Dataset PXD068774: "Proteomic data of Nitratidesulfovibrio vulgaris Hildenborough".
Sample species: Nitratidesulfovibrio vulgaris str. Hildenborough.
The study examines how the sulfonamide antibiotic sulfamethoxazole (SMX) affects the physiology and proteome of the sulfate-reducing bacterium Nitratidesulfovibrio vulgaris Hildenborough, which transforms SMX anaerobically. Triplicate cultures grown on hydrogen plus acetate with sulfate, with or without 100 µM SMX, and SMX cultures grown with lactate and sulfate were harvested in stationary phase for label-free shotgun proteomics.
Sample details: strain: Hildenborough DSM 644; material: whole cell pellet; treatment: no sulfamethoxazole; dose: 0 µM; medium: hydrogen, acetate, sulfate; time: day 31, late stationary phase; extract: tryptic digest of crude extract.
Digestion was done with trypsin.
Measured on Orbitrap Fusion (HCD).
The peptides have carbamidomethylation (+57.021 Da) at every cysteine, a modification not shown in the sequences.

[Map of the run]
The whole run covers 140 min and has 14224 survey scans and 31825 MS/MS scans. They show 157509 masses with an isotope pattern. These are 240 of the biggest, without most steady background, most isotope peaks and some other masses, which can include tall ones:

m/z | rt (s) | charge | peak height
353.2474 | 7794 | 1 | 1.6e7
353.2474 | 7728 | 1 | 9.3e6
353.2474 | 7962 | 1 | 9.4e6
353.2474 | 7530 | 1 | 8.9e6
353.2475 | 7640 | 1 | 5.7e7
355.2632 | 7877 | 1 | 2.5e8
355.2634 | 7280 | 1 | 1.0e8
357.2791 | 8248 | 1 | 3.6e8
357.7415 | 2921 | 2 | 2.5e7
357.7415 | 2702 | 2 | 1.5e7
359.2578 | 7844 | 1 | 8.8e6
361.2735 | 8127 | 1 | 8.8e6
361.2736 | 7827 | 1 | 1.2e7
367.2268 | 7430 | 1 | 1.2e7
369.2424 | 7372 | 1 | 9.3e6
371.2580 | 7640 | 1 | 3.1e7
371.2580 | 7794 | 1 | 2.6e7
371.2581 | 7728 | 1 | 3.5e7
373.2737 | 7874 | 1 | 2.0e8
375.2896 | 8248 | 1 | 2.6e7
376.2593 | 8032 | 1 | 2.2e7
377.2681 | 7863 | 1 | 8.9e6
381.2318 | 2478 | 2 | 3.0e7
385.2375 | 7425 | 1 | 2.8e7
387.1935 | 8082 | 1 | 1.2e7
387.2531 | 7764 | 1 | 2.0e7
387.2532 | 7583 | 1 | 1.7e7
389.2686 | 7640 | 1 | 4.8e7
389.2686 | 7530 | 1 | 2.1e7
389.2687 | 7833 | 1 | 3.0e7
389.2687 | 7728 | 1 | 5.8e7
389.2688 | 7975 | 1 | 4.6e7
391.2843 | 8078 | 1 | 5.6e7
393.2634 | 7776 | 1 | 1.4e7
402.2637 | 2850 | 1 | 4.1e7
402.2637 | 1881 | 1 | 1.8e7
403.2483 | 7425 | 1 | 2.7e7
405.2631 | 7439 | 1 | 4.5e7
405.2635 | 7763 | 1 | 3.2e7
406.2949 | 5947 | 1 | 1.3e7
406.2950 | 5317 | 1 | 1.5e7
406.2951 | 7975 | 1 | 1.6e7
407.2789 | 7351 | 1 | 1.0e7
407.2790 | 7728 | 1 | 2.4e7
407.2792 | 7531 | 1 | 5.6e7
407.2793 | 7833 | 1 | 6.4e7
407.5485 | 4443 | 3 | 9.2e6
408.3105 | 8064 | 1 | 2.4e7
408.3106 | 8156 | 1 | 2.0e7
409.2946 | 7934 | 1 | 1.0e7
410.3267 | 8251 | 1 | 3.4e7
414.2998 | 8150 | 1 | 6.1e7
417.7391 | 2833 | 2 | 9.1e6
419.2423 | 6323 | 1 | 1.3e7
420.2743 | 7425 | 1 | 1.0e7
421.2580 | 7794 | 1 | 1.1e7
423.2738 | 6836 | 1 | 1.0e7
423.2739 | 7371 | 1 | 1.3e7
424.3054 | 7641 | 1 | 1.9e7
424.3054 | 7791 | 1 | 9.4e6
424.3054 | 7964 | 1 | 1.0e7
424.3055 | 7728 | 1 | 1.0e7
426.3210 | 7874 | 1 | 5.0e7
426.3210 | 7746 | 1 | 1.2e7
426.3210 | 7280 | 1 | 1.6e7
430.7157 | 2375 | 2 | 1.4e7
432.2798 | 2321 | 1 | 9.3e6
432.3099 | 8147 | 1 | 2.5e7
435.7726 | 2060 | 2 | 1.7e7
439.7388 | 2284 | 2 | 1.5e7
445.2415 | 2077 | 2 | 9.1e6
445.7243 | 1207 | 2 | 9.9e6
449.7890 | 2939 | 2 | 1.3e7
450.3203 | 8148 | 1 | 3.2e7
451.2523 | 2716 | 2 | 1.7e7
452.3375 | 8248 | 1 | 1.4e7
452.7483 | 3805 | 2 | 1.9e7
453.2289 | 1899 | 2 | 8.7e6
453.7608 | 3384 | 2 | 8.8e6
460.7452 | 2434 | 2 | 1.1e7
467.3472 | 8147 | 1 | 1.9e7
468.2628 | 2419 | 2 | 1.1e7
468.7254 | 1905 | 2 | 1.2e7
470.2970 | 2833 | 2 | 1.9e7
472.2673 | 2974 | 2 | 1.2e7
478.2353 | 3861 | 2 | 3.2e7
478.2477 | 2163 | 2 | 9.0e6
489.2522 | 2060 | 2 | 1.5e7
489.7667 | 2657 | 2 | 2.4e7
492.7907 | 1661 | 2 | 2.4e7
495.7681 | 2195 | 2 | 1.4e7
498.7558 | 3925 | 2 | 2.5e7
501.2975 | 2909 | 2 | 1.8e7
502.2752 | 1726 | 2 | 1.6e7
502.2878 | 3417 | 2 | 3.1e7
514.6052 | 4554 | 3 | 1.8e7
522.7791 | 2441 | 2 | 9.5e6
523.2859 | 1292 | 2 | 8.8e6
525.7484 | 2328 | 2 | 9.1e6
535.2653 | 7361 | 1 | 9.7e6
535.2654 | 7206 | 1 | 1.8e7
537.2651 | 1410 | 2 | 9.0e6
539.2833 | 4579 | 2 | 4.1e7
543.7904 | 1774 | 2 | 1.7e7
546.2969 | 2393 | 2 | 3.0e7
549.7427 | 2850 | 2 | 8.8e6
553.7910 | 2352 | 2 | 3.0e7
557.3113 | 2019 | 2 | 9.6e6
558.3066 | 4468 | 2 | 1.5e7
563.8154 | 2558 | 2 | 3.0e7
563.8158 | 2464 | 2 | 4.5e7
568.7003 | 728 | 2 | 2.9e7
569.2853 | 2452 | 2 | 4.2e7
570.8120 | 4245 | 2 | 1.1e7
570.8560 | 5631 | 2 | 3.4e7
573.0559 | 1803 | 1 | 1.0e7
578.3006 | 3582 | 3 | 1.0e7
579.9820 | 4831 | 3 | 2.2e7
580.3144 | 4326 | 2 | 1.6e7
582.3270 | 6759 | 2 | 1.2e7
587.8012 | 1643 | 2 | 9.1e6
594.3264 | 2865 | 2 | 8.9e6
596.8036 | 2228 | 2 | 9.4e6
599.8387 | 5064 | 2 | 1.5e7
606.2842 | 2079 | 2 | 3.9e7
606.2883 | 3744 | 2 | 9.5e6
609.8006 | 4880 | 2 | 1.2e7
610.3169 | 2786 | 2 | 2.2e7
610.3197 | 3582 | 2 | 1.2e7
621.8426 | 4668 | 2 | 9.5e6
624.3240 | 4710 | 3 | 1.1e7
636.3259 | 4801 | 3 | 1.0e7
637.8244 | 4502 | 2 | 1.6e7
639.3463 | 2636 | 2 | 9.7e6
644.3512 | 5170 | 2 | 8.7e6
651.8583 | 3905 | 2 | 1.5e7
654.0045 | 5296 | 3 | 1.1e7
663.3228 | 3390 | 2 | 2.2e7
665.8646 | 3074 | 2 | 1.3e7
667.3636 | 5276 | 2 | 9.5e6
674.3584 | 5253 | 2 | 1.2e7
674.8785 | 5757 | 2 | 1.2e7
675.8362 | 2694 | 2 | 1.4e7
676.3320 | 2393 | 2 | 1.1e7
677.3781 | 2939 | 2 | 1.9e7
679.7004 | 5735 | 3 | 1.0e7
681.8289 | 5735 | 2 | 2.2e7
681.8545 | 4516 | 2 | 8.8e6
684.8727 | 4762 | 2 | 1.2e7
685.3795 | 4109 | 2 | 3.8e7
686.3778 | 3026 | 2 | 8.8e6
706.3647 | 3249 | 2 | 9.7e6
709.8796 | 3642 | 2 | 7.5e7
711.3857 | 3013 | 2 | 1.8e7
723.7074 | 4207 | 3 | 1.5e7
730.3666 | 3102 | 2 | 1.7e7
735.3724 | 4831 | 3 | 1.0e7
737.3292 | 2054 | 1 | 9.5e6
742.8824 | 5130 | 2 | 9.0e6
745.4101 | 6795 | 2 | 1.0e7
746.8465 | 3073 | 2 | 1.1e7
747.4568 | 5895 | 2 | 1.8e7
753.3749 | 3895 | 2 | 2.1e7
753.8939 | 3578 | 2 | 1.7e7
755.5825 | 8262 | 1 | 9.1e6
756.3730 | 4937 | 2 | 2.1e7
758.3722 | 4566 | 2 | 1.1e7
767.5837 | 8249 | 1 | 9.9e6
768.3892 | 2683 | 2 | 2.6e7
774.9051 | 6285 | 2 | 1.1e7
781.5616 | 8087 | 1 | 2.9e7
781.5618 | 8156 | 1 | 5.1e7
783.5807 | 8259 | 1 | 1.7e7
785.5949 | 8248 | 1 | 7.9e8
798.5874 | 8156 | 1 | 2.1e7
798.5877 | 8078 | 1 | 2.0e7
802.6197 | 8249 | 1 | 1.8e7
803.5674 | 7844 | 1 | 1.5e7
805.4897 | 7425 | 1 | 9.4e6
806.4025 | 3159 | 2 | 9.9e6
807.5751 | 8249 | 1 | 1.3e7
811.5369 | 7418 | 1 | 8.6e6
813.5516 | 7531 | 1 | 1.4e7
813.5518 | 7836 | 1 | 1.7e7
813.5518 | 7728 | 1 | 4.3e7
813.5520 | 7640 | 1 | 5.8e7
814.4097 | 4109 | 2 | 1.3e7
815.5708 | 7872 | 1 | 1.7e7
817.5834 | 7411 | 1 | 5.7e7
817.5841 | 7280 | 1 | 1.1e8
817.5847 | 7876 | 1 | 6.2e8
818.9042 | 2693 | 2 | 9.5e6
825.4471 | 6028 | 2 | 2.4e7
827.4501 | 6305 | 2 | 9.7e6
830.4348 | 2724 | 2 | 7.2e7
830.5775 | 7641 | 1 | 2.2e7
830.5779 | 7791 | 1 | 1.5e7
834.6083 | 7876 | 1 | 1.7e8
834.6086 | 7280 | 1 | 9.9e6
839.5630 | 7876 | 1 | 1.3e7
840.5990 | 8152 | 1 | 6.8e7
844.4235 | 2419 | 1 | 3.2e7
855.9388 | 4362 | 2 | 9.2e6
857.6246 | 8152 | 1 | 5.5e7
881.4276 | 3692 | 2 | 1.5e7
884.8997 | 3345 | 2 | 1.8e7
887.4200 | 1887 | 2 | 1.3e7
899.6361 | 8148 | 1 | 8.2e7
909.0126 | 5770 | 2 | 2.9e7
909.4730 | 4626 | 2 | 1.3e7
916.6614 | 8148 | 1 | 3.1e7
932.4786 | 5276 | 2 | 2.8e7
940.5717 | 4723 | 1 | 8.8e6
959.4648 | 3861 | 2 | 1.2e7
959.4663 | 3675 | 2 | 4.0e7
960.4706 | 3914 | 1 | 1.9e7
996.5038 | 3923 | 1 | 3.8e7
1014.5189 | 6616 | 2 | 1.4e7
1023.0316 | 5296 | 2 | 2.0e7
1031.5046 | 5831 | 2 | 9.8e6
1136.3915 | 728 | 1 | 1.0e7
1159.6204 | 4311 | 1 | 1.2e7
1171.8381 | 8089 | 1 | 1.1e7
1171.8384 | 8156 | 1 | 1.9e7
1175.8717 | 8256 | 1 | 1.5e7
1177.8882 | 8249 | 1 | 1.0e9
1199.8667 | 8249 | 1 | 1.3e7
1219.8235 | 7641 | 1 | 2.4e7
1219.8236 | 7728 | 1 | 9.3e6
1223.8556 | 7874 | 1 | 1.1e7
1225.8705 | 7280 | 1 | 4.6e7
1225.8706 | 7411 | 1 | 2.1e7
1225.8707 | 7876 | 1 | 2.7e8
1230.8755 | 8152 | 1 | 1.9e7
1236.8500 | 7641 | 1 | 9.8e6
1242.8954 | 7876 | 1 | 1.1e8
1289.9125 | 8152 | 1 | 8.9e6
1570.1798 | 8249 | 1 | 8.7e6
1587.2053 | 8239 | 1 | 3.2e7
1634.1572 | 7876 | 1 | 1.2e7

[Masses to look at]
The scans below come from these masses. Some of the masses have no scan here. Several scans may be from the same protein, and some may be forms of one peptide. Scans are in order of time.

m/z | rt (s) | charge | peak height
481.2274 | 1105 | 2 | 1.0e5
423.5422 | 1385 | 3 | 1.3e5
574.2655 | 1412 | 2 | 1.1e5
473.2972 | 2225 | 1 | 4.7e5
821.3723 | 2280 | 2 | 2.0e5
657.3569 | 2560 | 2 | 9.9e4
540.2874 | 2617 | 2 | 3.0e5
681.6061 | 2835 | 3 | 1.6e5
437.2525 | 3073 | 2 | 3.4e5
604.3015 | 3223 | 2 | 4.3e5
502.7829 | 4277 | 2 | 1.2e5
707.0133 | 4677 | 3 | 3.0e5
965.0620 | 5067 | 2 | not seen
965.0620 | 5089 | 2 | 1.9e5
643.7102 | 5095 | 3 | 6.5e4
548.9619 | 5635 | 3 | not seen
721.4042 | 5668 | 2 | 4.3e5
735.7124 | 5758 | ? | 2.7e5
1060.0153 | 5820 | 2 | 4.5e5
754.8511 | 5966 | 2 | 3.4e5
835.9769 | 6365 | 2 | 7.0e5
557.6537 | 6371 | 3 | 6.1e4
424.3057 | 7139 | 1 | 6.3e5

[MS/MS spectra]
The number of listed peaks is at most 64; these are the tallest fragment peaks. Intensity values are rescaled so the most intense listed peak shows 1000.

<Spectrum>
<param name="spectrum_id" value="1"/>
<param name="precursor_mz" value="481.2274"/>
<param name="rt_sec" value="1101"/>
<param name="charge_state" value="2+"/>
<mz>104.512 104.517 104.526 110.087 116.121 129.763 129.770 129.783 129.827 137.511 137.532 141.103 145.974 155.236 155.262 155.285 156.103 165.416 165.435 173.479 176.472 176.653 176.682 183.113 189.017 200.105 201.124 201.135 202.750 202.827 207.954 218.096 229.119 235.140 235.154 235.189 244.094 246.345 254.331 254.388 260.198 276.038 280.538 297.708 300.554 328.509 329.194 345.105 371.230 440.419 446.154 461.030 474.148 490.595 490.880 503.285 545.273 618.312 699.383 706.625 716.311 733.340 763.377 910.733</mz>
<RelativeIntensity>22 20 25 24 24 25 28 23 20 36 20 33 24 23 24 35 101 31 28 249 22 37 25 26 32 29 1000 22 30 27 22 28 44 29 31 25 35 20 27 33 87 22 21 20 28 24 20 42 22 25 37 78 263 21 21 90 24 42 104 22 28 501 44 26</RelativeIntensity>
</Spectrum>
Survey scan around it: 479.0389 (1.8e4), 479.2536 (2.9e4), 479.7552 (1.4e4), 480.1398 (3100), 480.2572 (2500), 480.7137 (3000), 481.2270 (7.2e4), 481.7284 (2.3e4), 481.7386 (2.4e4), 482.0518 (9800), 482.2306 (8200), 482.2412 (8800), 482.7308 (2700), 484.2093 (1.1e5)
Peak labels:
- 260.198: y2 +IK
- 503.285: y4 +NE
- 618.312: y5 +D
- 733.340: y6 +D
- 229.119: b2 +DI
- 371.230: y3-H2O
- 716.311: y6-NH3
- 201.124: a2
- 244.094: int. NE
- 345.105: int. DDN
- 474.148: int. DDNE
Peptide call: DIDDNEIK (98%)

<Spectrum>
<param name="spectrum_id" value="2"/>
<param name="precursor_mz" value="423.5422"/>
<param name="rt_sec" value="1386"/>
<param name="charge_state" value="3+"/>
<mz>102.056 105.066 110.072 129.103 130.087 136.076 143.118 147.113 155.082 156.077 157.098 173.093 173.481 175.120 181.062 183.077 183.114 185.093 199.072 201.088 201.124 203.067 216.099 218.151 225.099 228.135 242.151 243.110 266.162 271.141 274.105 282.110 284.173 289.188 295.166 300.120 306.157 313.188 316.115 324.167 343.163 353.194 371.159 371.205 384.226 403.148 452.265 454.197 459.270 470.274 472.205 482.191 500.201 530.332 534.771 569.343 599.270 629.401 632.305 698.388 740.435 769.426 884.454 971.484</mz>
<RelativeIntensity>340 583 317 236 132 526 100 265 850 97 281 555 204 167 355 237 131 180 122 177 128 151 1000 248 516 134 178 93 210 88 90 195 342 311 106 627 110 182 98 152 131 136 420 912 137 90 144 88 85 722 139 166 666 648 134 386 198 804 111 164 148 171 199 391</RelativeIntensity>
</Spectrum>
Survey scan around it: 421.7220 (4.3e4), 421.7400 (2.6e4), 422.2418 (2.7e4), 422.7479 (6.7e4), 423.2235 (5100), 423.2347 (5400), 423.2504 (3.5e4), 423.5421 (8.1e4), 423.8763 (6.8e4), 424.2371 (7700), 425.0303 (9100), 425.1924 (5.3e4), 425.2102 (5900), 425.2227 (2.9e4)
Peak labels:
- 147.113: y1 +K
- 284.173: y2 +H
- 371.205: y3 +S
- 470.274: y4 +V
- 569.343: y5 +V
- 698.388: y6 +E
- 769.426: y7 +A
- 884.454: y8 +D
- 971.484: y9 +S
- 534.771: y10^2 +P
- 201.088: b2 +EA
- 500.201: b5 +PSD
- 129.103: y1-H2O
- 130.087: y1-NH3
- 266.162: y2-H2O
- 353.194: y3-H2O
- 452.265: y4-H2O
- 183.077: b2-H2O
- 482.191: b5-H2O
- 102.056: a1
- 173.093: a2
- 472.205: a5
- 274.105: int. SDA
- 282.110: int. PSD-H2O
- 300.120: int. PSD
- 306.157: int. VSH-H2O
- 316.115: int. DAE
- 324.167: int. VSH
- 371.159: int. APSD
- 403.148: int. SDAE
- 599.270: int. PSDAEV
- 110.072: immonium H
Peptide call: EAPSDAEVVSHK (99%)

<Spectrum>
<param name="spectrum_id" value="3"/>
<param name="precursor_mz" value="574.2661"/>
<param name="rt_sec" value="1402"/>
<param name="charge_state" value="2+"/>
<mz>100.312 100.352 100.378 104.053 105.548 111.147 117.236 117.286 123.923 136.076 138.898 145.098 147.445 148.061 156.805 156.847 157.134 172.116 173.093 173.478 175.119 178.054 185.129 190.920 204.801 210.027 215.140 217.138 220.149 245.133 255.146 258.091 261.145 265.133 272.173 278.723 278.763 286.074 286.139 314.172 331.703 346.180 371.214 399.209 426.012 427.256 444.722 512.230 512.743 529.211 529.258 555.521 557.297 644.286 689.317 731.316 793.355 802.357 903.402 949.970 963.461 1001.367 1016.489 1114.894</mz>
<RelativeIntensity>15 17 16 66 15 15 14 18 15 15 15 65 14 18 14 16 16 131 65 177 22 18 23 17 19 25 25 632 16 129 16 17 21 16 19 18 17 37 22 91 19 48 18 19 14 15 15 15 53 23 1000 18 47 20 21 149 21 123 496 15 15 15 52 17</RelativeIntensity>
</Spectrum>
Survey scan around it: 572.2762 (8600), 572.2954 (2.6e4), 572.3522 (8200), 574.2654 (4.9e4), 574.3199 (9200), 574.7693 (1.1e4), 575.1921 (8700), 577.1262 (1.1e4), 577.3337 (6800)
Peak labels:
- 175.119: y1 +R
- 272.173: y2 +P
- 529.258: y4 +PC
- 644.286: y5 +D
- 731.316: y6 +S
- 802.357: y7 +A
- 903.402: y8 +T
- 1016.489: y9 +I
- 245.133: b2 +MI
- 346.180: b3 +T
- 255.146: y2-NH3
- 512.230: y4-NH3
- 399.209: b4-H2O
- 217.138: a2
- 145.098: int. TA-CO
- 173.093: int. TA
- 215.140: int. IT
- 258.091: int. PC
- 104.053: immonium M
Peptide call: MITASDPCPR (99%)

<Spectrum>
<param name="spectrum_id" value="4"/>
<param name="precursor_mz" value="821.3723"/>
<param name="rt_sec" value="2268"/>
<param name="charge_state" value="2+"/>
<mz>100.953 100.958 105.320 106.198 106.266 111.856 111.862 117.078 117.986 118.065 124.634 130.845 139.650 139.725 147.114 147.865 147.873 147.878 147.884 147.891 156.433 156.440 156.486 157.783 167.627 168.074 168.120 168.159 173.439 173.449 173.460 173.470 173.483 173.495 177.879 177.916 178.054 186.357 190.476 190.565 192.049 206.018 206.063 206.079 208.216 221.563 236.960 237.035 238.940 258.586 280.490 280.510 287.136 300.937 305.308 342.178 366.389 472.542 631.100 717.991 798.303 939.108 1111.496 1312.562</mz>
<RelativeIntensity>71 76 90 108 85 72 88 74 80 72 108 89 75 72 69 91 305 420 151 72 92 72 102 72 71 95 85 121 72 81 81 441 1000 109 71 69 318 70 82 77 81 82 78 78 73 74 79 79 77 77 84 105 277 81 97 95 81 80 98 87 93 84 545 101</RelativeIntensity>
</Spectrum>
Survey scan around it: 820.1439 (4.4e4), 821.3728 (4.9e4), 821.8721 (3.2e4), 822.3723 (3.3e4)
Peak labels:
- 147.114: y1 +K
- 1111.496: y11
- 287.136: b3 +TAN
Peptide call: TANMLPACSGSYNAGK (35%)

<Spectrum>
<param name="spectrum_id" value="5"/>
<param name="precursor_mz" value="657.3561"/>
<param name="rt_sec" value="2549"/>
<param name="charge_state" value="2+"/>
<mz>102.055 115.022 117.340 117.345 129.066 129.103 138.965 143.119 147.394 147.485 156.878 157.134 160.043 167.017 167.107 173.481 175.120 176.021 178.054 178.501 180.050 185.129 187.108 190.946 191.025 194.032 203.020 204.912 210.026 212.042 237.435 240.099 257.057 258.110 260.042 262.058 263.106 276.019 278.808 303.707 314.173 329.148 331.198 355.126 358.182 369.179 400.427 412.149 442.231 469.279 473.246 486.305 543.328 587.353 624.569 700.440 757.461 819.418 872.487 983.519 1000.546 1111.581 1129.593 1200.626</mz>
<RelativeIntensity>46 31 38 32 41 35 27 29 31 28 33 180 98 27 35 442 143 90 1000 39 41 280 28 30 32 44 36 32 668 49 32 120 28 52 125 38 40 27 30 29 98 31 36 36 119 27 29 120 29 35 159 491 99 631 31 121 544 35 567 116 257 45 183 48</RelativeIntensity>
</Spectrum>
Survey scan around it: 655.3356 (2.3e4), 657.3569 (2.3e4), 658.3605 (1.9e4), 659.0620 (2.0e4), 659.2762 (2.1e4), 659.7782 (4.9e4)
Peak labels:
- 175.120: y1 +R
- 486.305: y4 +PTL
- 587.353: y5 +T
- 700.440: y6 +I
- 757.461: y7 +G
- 872.487: y8 +D
- 1000.546: y9 +Q
- 1129.593: y10 +E
- 1200.626: y11 +A
- 185.129: b2 +LA
- 314.173: b3 +E
- 442.231: b4 +Q
- 469.279: y4-NH3
- 983.519: y9-NH3
- 1111.581: y10-H2O
- 157.134: a2
- 240.099: int. EQ-H2O
- 258.110: int. EQ
- 329.148: int. AEQ
- 102.055: immonium E
Peptide call: LAEQDGITPTLR (99%)

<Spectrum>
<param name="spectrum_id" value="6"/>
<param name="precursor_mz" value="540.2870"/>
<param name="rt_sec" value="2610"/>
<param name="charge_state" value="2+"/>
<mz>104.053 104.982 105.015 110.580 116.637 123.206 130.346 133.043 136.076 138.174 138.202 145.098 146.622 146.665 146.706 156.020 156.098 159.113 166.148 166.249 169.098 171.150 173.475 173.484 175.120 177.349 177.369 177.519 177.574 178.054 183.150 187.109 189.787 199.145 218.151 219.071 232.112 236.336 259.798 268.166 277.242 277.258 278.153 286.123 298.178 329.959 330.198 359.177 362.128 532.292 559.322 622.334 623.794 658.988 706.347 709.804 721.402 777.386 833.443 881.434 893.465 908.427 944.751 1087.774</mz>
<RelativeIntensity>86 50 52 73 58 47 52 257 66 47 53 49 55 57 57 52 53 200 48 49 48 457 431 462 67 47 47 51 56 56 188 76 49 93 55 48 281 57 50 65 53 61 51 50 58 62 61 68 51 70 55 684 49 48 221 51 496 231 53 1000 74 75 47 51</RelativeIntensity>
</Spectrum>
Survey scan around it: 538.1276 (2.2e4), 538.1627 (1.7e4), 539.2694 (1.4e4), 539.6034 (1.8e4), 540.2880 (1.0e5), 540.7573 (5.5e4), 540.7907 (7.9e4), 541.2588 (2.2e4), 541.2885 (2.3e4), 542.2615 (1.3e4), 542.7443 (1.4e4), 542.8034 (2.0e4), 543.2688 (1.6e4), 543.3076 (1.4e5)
Peak labels:
- 175.120: y1 +R
- 622.334: y5
- 721.402: y6 +V
- 881.434: y7 +C
- 199.145: b2 +VV
- 359.177: b3 +C
- 171.150: a2
- 133.043: immonium C(cam)
- 136.076: immonium Y
Peptide call: VVCVGLNYR (98%)

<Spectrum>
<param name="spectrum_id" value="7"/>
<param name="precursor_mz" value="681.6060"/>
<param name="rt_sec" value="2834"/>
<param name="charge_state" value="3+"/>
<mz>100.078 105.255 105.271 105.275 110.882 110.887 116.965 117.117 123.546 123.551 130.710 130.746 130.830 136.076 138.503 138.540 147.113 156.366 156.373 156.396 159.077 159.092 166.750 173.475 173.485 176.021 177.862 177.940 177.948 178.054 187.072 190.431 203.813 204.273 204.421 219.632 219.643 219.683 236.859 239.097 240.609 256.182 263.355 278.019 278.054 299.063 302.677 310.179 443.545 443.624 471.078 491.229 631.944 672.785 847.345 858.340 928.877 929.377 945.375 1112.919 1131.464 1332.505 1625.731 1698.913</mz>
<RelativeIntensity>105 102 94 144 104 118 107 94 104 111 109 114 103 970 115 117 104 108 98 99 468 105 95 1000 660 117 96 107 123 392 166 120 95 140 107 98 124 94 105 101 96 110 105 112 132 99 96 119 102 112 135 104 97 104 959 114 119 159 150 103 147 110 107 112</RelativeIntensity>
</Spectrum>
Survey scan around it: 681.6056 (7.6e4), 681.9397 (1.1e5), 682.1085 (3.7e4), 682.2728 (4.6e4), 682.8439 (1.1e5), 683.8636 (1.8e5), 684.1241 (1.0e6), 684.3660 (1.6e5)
Peak labels:
- 147.113: y1 +K
- 310.179: y2 +Y
- 858.340: y7
- 945.375: y8 +S
- 672.785: y11^2 +RDQ
- 847.345: y14^2 +SFD
- 928.877: y15^2 +Y
- 187.072: b2 +DA
- 159.077: a2
- 136.076: immonium Y
- 929.377: y15^2 iso1
Peptide call: DAYSFDRDQSGCDESYK (90%)

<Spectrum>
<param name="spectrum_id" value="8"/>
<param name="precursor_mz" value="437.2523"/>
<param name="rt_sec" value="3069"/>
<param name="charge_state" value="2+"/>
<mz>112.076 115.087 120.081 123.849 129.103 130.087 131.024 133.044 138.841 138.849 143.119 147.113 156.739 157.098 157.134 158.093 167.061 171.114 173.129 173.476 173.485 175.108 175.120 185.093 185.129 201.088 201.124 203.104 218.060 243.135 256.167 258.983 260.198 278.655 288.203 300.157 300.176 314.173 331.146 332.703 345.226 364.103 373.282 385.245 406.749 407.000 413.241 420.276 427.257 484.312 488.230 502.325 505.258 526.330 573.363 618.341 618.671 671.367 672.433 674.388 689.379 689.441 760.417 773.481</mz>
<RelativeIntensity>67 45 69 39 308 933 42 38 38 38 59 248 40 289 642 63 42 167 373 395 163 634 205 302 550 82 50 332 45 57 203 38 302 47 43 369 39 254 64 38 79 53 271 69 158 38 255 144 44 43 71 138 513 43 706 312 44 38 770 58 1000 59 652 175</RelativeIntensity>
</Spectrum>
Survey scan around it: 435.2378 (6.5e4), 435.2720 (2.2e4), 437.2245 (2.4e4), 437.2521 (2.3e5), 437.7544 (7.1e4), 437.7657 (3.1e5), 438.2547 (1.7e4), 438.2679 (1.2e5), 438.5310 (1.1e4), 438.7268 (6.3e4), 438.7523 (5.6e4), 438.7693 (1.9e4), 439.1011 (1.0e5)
Peak labels:
- 175.120: y1 +R
- 288.203: y2 +L
- 345.226: y3 +G
- 505.258: y4 +C
- 618.341: y5 +L
- 689.379: y6 +A
- 760.417: y7 +A
- 185.129: b2 +LA
- 256.167: b3 +A
- 158.093: y1-NH3
- 488.230: y4-NH3
- 157.134: a2
- 331.146: int. LCG
- 133.044: immonium C(cam)
Peptide call: LAALCGLR (99%)
Likely also present: TTVAELLK, charge 2, m/z 437.77; its peaks: y1 147.113, b2 203.104, y2 260.198, y3 373.282, y4 502.325, y5 573.363, y6 672.433, y7 773.481

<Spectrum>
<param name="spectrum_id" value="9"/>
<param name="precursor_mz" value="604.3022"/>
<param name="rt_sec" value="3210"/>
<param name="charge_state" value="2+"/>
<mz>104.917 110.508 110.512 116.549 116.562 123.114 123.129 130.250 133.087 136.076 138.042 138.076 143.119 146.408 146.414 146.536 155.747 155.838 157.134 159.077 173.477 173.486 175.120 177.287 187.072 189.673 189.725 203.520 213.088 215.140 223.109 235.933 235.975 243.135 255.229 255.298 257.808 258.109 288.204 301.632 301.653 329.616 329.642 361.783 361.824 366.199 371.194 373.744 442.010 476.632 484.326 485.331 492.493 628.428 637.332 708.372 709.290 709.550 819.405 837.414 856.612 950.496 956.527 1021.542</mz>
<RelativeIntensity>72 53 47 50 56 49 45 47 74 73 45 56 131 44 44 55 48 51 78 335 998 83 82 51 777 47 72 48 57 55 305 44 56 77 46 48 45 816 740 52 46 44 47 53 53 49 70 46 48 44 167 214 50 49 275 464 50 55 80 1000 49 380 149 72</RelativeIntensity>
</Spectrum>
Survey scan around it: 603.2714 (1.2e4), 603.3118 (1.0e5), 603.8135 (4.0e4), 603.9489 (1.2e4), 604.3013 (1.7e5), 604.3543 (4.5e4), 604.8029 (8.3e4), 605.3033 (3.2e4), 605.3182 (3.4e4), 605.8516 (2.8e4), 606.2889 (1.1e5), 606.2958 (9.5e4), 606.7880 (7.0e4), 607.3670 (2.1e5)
Peak labels:
- 175.120: y1 +R
- 288.204: y2 +L
- 637.332: y5 +YAD
- 708.372: y6 +A
- 837.414: y7 +E
- 950.496: y8 +I
- 1021.542: y9 +A
- 187.072: b2 +DA
- 258.109: b3 +A
- 371.194: b4 +I
- 819.405: y7-H2O
- 159.077: a2
- 215.140: int. IE-CO
- 243.135: int. IE
- 136.076: immonium Y
Peptide call: DAAIEAYADLR (99%)

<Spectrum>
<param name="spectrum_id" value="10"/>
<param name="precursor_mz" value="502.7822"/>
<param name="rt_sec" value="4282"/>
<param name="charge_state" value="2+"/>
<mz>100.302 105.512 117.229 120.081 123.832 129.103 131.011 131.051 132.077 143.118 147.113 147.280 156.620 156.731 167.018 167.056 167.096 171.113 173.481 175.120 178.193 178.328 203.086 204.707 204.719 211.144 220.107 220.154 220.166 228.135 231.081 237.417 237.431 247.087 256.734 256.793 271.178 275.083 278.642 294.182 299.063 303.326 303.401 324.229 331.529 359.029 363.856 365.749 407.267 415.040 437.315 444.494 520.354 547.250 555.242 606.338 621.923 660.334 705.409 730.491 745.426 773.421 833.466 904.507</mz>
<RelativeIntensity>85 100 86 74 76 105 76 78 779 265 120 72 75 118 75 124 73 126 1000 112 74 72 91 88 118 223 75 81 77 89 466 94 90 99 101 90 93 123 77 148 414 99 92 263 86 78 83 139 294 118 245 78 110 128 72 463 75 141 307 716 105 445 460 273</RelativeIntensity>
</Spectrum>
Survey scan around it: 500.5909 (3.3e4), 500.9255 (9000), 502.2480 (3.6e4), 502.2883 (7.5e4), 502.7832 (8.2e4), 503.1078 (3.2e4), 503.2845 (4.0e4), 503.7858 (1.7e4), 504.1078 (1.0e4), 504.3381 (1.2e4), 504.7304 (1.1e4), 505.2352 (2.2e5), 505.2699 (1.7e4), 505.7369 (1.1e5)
Peak labels:
- 147.113: y1 +K
- 294.182: y2 +F
- 407.267: y3 +I
- 520.354: y4 +I
- 730.491: y6 +PL
- 365.749: y6^2
- 275.083: b2 +NC
- 129.103: y1-H2O
- 247.087: a2
- 120.081: immonium F
Peptide call: NCPLIIFK (99%)
Likely also present: VAGAVGFNLR, charge 2, m/z 502.29; its peaks: b2 171.113, y1 175.120, b3 228.135, y5 606.338, y6 705.409, y8 833.466, y9 904.507

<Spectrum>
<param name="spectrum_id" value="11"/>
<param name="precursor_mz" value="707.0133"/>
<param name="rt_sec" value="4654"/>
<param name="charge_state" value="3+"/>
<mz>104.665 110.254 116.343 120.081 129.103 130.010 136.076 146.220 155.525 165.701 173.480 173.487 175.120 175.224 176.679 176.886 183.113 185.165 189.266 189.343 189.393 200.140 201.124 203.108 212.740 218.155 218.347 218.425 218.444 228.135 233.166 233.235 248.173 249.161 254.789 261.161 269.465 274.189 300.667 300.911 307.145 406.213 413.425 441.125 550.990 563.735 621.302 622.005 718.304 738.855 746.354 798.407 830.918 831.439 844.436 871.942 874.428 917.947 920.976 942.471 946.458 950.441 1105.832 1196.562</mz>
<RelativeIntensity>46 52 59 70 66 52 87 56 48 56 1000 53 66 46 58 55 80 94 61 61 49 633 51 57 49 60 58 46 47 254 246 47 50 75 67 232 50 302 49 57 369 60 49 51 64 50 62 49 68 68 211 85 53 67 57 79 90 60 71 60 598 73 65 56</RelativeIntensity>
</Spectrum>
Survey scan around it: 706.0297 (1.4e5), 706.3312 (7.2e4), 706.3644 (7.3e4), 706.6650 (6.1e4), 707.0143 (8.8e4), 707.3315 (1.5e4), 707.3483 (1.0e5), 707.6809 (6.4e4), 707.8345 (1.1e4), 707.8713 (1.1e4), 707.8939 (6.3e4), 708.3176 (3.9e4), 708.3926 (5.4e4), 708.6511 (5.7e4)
Peak labels:
- 307.145: y2 +CK
- 406.213: y3 +V
- 746.354: y7
- 950.441: y9 +GF
- 738.855: y14^2
- 830.918: y16^2 +AI
- 874.428: y17^2 +S
- 917.947: y18^2 +S
- 946.458: y19^2 +G
- 228.135: b2 +NL
- 129.103: y1-H2O
- 200.140: a2
- 120.081: immonium F
Peptide call: NLGSSAITRPGDGFPGADVCK (90%)

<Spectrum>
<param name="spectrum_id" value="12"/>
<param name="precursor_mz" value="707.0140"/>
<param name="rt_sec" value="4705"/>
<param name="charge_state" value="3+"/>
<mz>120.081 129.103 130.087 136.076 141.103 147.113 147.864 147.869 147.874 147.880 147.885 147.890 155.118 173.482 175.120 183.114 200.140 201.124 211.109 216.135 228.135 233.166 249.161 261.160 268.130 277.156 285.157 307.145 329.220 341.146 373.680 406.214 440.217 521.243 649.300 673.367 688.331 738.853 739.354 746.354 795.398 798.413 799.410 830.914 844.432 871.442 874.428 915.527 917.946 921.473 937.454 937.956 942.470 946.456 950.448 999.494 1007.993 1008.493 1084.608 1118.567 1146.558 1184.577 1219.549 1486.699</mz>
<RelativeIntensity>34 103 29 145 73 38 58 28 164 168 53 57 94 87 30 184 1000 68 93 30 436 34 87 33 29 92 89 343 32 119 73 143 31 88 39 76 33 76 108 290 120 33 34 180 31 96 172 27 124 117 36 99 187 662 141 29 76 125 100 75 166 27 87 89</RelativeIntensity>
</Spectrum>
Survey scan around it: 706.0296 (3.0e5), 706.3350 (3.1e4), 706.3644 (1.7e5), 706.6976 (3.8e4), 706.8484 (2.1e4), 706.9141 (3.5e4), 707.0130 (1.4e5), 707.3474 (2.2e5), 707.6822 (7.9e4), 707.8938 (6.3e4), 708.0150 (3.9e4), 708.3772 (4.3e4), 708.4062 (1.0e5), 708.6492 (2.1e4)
Same precursor as scan 11. The peaks in common include scan 11's y3, y7, y9, y14^2, y16^2, y17^2, y18^2 and y19^2.
Peak labels:
- 147.113: y1 +K
- 307.145: y2 +C
- 406.214: y3 +V
- 521.243: y4 +D
- 649.300: y6 +GA
- 746.354: y7 +P
- 373.680: y7^2
- 950.448: y9 +GF
- 1219.549: y12 +PGD
- 688.331: y13^2 +R
- 738.853: y14^2 +T
- 795.398: y15^2 +I
- 830.914: y16^2 +A
- 874.428: y17^2 +S
- 917.946: y18^2 +S
- 946.456: y19^2 +G
- 228.135: b2 +NL
- 285.157: b3 +G
- 129.103: y1-H2O
- 130.087: y1-NH3
- 937.454: y19-H2O^2
- 211.109: b2-NH3
- 268.130: b3-NH3
- 200.140: a2
- 341.146: int. PGAD
- 440.217: int. PGADV
- 120.081: immonium F
- 739.354: y14^2 iso1
Peptide call: NLGSSAITRPGDGFPGADVCK (99%)

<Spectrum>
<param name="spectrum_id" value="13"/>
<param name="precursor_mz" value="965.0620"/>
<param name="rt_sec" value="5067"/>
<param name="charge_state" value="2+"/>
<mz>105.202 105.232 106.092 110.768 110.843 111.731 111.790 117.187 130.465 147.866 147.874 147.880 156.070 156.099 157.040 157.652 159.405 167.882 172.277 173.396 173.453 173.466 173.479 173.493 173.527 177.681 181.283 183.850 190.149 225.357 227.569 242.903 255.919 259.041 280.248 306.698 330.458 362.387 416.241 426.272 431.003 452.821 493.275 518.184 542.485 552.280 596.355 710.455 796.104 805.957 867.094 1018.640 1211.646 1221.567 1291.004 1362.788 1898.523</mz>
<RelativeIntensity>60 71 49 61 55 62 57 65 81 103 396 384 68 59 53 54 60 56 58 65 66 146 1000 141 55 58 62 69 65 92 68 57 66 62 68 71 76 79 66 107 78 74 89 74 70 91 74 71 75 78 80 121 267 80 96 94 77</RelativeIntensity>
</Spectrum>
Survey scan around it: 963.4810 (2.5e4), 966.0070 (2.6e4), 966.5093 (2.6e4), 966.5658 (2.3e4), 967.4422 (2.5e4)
Peak labels:
- 596.355: y6
- 1018.640: y10
- 1362.788: y14
Peptide call: APTAIIGTGEPIVLPPAVGR (60%)

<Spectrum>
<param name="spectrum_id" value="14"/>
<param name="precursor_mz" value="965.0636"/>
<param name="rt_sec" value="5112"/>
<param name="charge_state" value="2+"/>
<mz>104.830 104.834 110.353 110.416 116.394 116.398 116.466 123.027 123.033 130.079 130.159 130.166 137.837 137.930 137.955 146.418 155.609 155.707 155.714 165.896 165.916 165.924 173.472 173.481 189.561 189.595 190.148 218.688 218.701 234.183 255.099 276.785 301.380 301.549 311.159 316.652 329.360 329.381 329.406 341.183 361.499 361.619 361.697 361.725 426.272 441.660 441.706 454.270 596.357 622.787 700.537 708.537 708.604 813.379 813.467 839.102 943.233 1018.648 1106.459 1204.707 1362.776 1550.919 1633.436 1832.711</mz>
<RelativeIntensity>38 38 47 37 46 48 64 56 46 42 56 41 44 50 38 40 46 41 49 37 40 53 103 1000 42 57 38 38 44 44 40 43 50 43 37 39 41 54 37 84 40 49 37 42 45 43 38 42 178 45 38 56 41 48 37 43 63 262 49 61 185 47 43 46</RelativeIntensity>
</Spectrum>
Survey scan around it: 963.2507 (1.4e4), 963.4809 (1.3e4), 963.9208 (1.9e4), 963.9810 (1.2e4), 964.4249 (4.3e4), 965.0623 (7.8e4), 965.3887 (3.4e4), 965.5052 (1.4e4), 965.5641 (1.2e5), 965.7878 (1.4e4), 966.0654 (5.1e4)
Peak labels:
- 596.357: y6
- 1018.648: y10
- 1204.707: y12 +GE
- 1362.776: y14 +GT
- 341.183: b4
- 454.270: b5 +I
- 426.272: a5
Peptide call: APTAIIGTGEPIVLPPAVGR (90%)

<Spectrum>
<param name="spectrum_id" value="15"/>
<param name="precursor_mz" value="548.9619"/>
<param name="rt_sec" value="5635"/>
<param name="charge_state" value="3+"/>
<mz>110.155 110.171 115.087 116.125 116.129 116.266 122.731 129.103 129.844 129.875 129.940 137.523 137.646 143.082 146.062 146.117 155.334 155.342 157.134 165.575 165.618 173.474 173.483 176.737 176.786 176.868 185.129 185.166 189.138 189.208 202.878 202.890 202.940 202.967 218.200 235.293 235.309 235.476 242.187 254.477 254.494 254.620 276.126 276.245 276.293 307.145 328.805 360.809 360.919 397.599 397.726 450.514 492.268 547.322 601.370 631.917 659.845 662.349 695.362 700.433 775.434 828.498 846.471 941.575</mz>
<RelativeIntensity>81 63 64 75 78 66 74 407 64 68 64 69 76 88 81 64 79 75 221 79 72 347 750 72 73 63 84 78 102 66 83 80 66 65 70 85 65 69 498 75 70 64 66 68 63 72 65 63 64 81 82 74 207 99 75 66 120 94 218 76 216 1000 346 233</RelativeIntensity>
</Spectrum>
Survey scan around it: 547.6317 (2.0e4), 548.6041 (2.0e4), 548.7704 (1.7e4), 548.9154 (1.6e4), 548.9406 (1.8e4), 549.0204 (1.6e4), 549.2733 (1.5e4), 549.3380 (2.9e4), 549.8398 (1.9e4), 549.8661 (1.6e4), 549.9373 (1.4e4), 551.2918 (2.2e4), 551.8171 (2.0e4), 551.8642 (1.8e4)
Peak labels:
- 547.322: y5
- 775.434: y7 +LD
- 846.471: y8 +A
- 659.845: y12^2
- 695.362: y13^2 +A
- 143.082: b2 +AA
- 662.349: b7
- 492.268: b10^2 +HAL
- 115.087: a2
Peptide call: AALASTFHALDTVTAR (99%)

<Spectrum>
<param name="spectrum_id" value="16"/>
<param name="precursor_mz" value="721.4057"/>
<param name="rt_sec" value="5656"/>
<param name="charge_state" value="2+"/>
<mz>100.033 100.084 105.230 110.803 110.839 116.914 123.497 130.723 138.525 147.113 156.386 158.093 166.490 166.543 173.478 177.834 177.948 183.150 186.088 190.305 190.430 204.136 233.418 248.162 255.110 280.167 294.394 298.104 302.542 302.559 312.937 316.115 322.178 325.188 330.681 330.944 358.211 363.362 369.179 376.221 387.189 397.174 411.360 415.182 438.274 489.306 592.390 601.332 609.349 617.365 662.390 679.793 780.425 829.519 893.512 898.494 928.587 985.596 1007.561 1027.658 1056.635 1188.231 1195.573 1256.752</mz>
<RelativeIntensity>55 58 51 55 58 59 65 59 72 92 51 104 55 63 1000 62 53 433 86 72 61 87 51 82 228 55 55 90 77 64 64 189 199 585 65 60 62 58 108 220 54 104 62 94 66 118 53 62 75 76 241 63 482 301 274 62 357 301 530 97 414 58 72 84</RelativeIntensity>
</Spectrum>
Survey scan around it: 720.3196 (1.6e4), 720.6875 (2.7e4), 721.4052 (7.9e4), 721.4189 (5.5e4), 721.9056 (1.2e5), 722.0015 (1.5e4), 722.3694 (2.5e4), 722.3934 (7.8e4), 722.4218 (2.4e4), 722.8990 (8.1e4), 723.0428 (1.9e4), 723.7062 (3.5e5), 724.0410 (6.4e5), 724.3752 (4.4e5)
Peak labels:
- 147.113: y1 +K
- 248.162: y2 +T
- 376.221: y3 +Q
- 489.306: y4 +I
- 617.365: y5 +Q
- 780.425: y6 +Y
- 893.512: y7 +L
- 1007.561: y8 +N
- 609.349: y10^2 +PI
- 322.178: b3 +(-17.03)-QLP
- 662.390: b6 +INL
- 358.211: y3-H2O
- 325.188: int. PIN
- 438.274: int. LPIN
Peptide call: (-17.03)-QLPINLYQIQTK (99%)

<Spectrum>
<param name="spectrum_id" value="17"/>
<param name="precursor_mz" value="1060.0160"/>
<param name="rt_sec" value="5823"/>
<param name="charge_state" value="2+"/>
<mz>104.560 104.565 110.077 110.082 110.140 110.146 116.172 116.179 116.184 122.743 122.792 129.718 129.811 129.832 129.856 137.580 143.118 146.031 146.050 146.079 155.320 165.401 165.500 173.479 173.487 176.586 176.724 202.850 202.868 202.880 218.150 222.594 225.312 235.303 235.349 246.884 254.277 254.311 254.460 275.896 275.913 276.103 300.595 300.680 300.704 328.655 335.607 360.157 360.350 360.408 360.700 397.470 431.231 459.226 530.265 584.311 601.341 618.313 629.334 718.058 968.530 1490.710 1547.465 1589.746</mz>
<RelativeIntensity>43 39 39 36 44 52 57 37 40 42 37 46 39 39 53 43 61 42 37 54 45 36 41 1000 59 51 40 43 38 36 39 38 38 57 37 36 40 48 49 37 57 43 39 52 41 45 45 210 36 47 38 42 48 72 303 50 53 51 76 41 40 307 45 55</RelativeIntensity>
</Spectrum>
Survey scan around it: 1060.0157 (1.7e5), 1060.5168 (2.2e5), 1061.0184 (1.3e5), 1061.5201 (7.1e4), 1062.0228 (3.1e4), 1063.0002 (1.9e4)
Peak labels:
- 1589.746: y15
- 459.226: b5
- 530.265: b6 +A
Peptide call: NLGSSAITRPGDGFPGADVCK (60%)

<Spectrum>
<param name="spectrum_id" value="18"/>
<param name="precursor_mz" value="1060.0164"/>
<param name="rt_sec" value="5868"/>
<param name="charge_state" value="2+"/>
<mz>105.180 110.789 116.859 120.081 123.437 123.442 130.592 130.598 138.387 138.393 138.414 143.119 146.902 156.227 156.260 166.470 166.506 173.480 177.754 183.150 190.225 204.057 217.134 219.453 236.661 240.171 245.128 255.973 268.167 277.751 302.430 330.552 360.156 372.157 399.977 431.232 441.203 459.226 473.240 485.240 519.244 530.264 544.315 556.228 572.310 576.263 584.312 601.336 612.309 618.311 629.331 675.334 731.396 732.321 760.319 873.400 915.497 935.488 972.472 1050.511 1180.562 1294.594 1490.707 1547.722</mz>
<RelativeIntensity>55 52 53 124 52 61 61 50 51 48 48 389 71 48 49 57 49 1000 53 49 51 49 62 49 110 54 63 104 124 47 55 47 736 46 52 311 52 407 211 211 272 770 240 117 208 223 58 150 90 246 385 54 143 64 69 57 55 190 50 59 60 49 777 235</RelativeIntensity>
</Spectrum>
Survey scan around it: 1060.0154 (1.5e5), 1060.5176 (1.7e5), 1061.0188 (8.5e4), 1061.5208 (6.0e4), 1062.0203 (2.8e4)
Peak labels:
- 459.226: b5
- 530.264: b6 +A
- 441.203: b5-H2O
- 120.081: immonium F
Peptide call: NLGSSAITRPGDGFPGADVCK (60%)

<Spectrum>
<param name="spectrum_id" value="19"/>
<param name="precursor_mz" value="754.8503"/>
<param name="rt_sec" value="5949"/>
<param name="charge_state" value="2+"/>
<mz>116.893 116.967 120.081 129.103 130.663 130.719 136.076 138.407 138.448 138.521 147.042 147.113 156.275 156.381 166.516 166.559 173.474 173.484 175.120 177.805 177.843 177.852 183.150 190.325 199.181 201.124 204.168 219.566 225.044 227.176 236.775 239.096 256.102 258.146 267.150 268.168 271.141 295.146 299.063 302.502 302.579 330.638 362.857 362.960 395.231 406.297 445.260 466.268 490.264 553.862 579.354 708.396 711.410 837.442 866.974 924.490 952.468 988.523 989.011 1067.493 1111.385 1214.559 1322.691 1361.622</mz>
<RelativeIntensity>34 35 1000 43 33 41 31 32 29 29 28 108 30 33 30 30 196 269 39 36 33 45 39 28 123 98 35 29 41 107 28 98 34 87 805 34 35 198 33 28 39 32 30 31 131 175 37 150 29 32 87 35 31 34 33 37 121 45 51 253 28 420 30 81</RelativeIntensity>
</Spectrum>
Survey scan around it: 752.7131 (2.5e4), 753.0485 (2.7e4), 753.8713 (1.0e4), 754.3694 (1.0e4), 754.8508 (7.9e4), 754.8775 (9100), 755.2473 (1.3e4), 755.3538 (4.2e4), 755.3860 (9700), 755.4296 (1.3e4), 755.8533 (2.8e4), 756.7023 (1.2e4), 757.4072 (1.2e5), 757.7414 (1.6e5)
Peak labels:
- 147.113: y1 +K
- 395.231: y3 +TF
- 466.268: y4 +A
- 579.354: y5 +L
- 708.396: y6 +E
- 837.442: y7 +E
- 952.468: y8 +D
- 1067.493: y9 +D
- 1214.559: y10 +F
- 1361.622: y11 +F
- 295.146: b2 +FF
- 129.103: y1-H2O
- 267.150: a2
- 120.081: immonium F
Peptide call: FFFDDEELATFK (99%)

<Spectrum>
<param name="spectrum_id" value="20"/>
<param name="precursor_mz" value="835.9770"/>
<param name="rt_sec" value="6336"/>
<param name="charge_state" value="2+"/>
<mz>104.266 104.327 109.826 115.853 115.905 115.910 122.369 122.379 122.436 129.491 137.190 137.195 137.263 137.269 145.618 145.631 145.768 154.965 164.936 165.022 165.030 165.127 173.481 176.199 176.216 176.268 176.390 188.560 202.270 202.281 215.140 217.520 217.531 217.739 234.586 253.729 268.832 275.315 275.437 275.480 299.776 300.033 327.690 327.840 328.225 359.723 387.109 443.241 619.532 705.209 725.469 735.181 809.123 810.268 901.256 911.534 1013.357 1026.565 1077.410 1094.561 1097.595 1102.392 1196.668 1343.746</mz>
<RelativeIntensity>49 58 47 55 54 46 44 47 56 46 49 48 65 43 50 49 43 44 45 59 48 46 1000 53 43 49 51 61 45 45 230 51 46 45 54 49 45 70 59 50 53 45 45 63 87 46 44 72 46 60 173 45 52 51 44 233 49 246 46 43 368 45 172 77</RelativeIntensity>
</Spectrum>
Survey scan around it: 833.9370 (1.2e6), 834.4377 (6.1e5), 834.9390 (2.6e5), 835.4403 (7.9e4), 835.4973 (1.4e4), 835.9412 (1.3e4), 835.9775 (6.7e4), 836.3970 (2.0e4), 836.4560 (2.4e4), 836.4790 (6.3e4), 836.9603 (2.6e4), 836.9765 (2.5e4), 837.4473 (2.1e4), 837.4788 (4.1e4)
Peak labels:
- 725.469: y7
- 911.534: y9 +GE
- 1026.565: y10 +D
- 1097.595: y11 +A
- 1196.668: y12 +V
- 1343.746: y13 +F
- 215.140: b2 +TL
- 328.225: b3 +L
Peptide call: TLLFVADGEPVAALVR (90%)

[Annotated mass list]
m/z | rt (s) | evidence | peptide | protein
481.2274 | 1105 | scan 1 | DIDDNEIK | DUF169 domain-containing protein (Q72FM7)
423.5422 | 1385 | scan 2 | EAPSDAEVVSHK | proS
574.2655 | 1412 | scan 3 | MITASDPCPR | proS
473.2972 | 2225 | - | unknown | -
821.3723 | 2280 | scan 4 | TANMLPACSGSYNAGK (only a guess) | DUF169 domain-containing protein (Q72FM7), if the peptide is right
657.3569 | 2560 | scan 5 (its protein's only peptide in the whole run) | LAEQDGITPTLR | mfd (rests on one peptide)
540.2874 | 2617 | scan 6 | VVCVGLNYR | Fumarylacetoacetate hydrolase family protein (Q72DQ4)
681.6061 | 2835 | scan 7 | DAYSFDRDQSGCDESYK | proS
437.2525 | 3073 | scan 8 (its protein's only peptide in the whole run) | LAALCGLR | Conserved domain protein (Q726T9) (rests on one peptide)
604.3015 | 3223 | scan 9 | DAAIEAYADLR | proS
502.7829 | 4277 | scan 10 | NCPLIIFK | DUF169 domain-containing protein (Q72FM7)
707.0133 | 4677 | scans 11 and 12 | NLGSSAITRPGDGFPGADVCK | DUF169 domain-containing protein (Q72FM7)
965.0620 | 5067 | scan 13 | APTAIIGTGEPIVLPPAVGR (uncertain) | Fumarylacetoacetate hydrolase family protein (Q72DQ4), if the peptide is right
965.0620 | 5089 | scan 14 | APTAIIGTGEPIVLPPAVGR | Fumarylacetoacetate hydrolase family protein (Q72DQ4)
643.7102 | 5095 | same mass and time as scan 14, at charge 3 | APTAIIGTGEPIVLPPAVGR | Fumarylacetoacetate hydrolase family protein (Q72DQ4)
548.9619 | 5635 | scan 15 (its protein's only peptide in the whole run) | AALASTFHALDTVTAR | Mce/MlaD domain-containing protein (Q72EG8) (rests on one peptide)
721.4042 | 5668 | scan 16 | (-17.03)-QLPINLYQIQTK | proS
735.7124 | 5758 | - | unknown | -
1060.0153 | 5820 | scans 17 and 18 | NLGSSAITRPGDGFPGADVCK (uncertain) | DUF169 domain-containing protein (Q72FM7), if the peptide is right
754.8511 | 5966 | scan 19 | FFFDDEELATFK | DUF169 domain-containing protein (Q72FM7)
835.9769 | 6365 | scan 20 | TLLFVADGEPVAALVR | proS
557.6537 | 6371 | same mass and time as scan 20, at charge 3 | TLLFVADGEPVAALVR | proS
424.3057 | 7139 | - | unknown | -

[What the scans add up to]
- Scans 1, 10, 11, 12 and 19: 4 peptides of DUF169 domain-containing protein (DVU_0186, Q72FM7). These scans cover residues 27-38, 86-93 and 228-256 of its 259 residues. Scans 4, 17 and 18 may belong here too.
- Scans 2, 3, 7, 9, 16 and 20: 6 peptides of Proline--tRNA ligase (proS, Q72CD8). These scans cover residues 13-24, 127-138, 159-175, 279-294 and 374-394 of its 574 residues.
- Scans 6 and 14: 2 peptides of Fumarylacetoacetate hydrolase family protein (DVU_0875, Q72DQ4). These scans cover residues 51-59 and 79-98 of its 259 residues. Scan 13 may belong here too.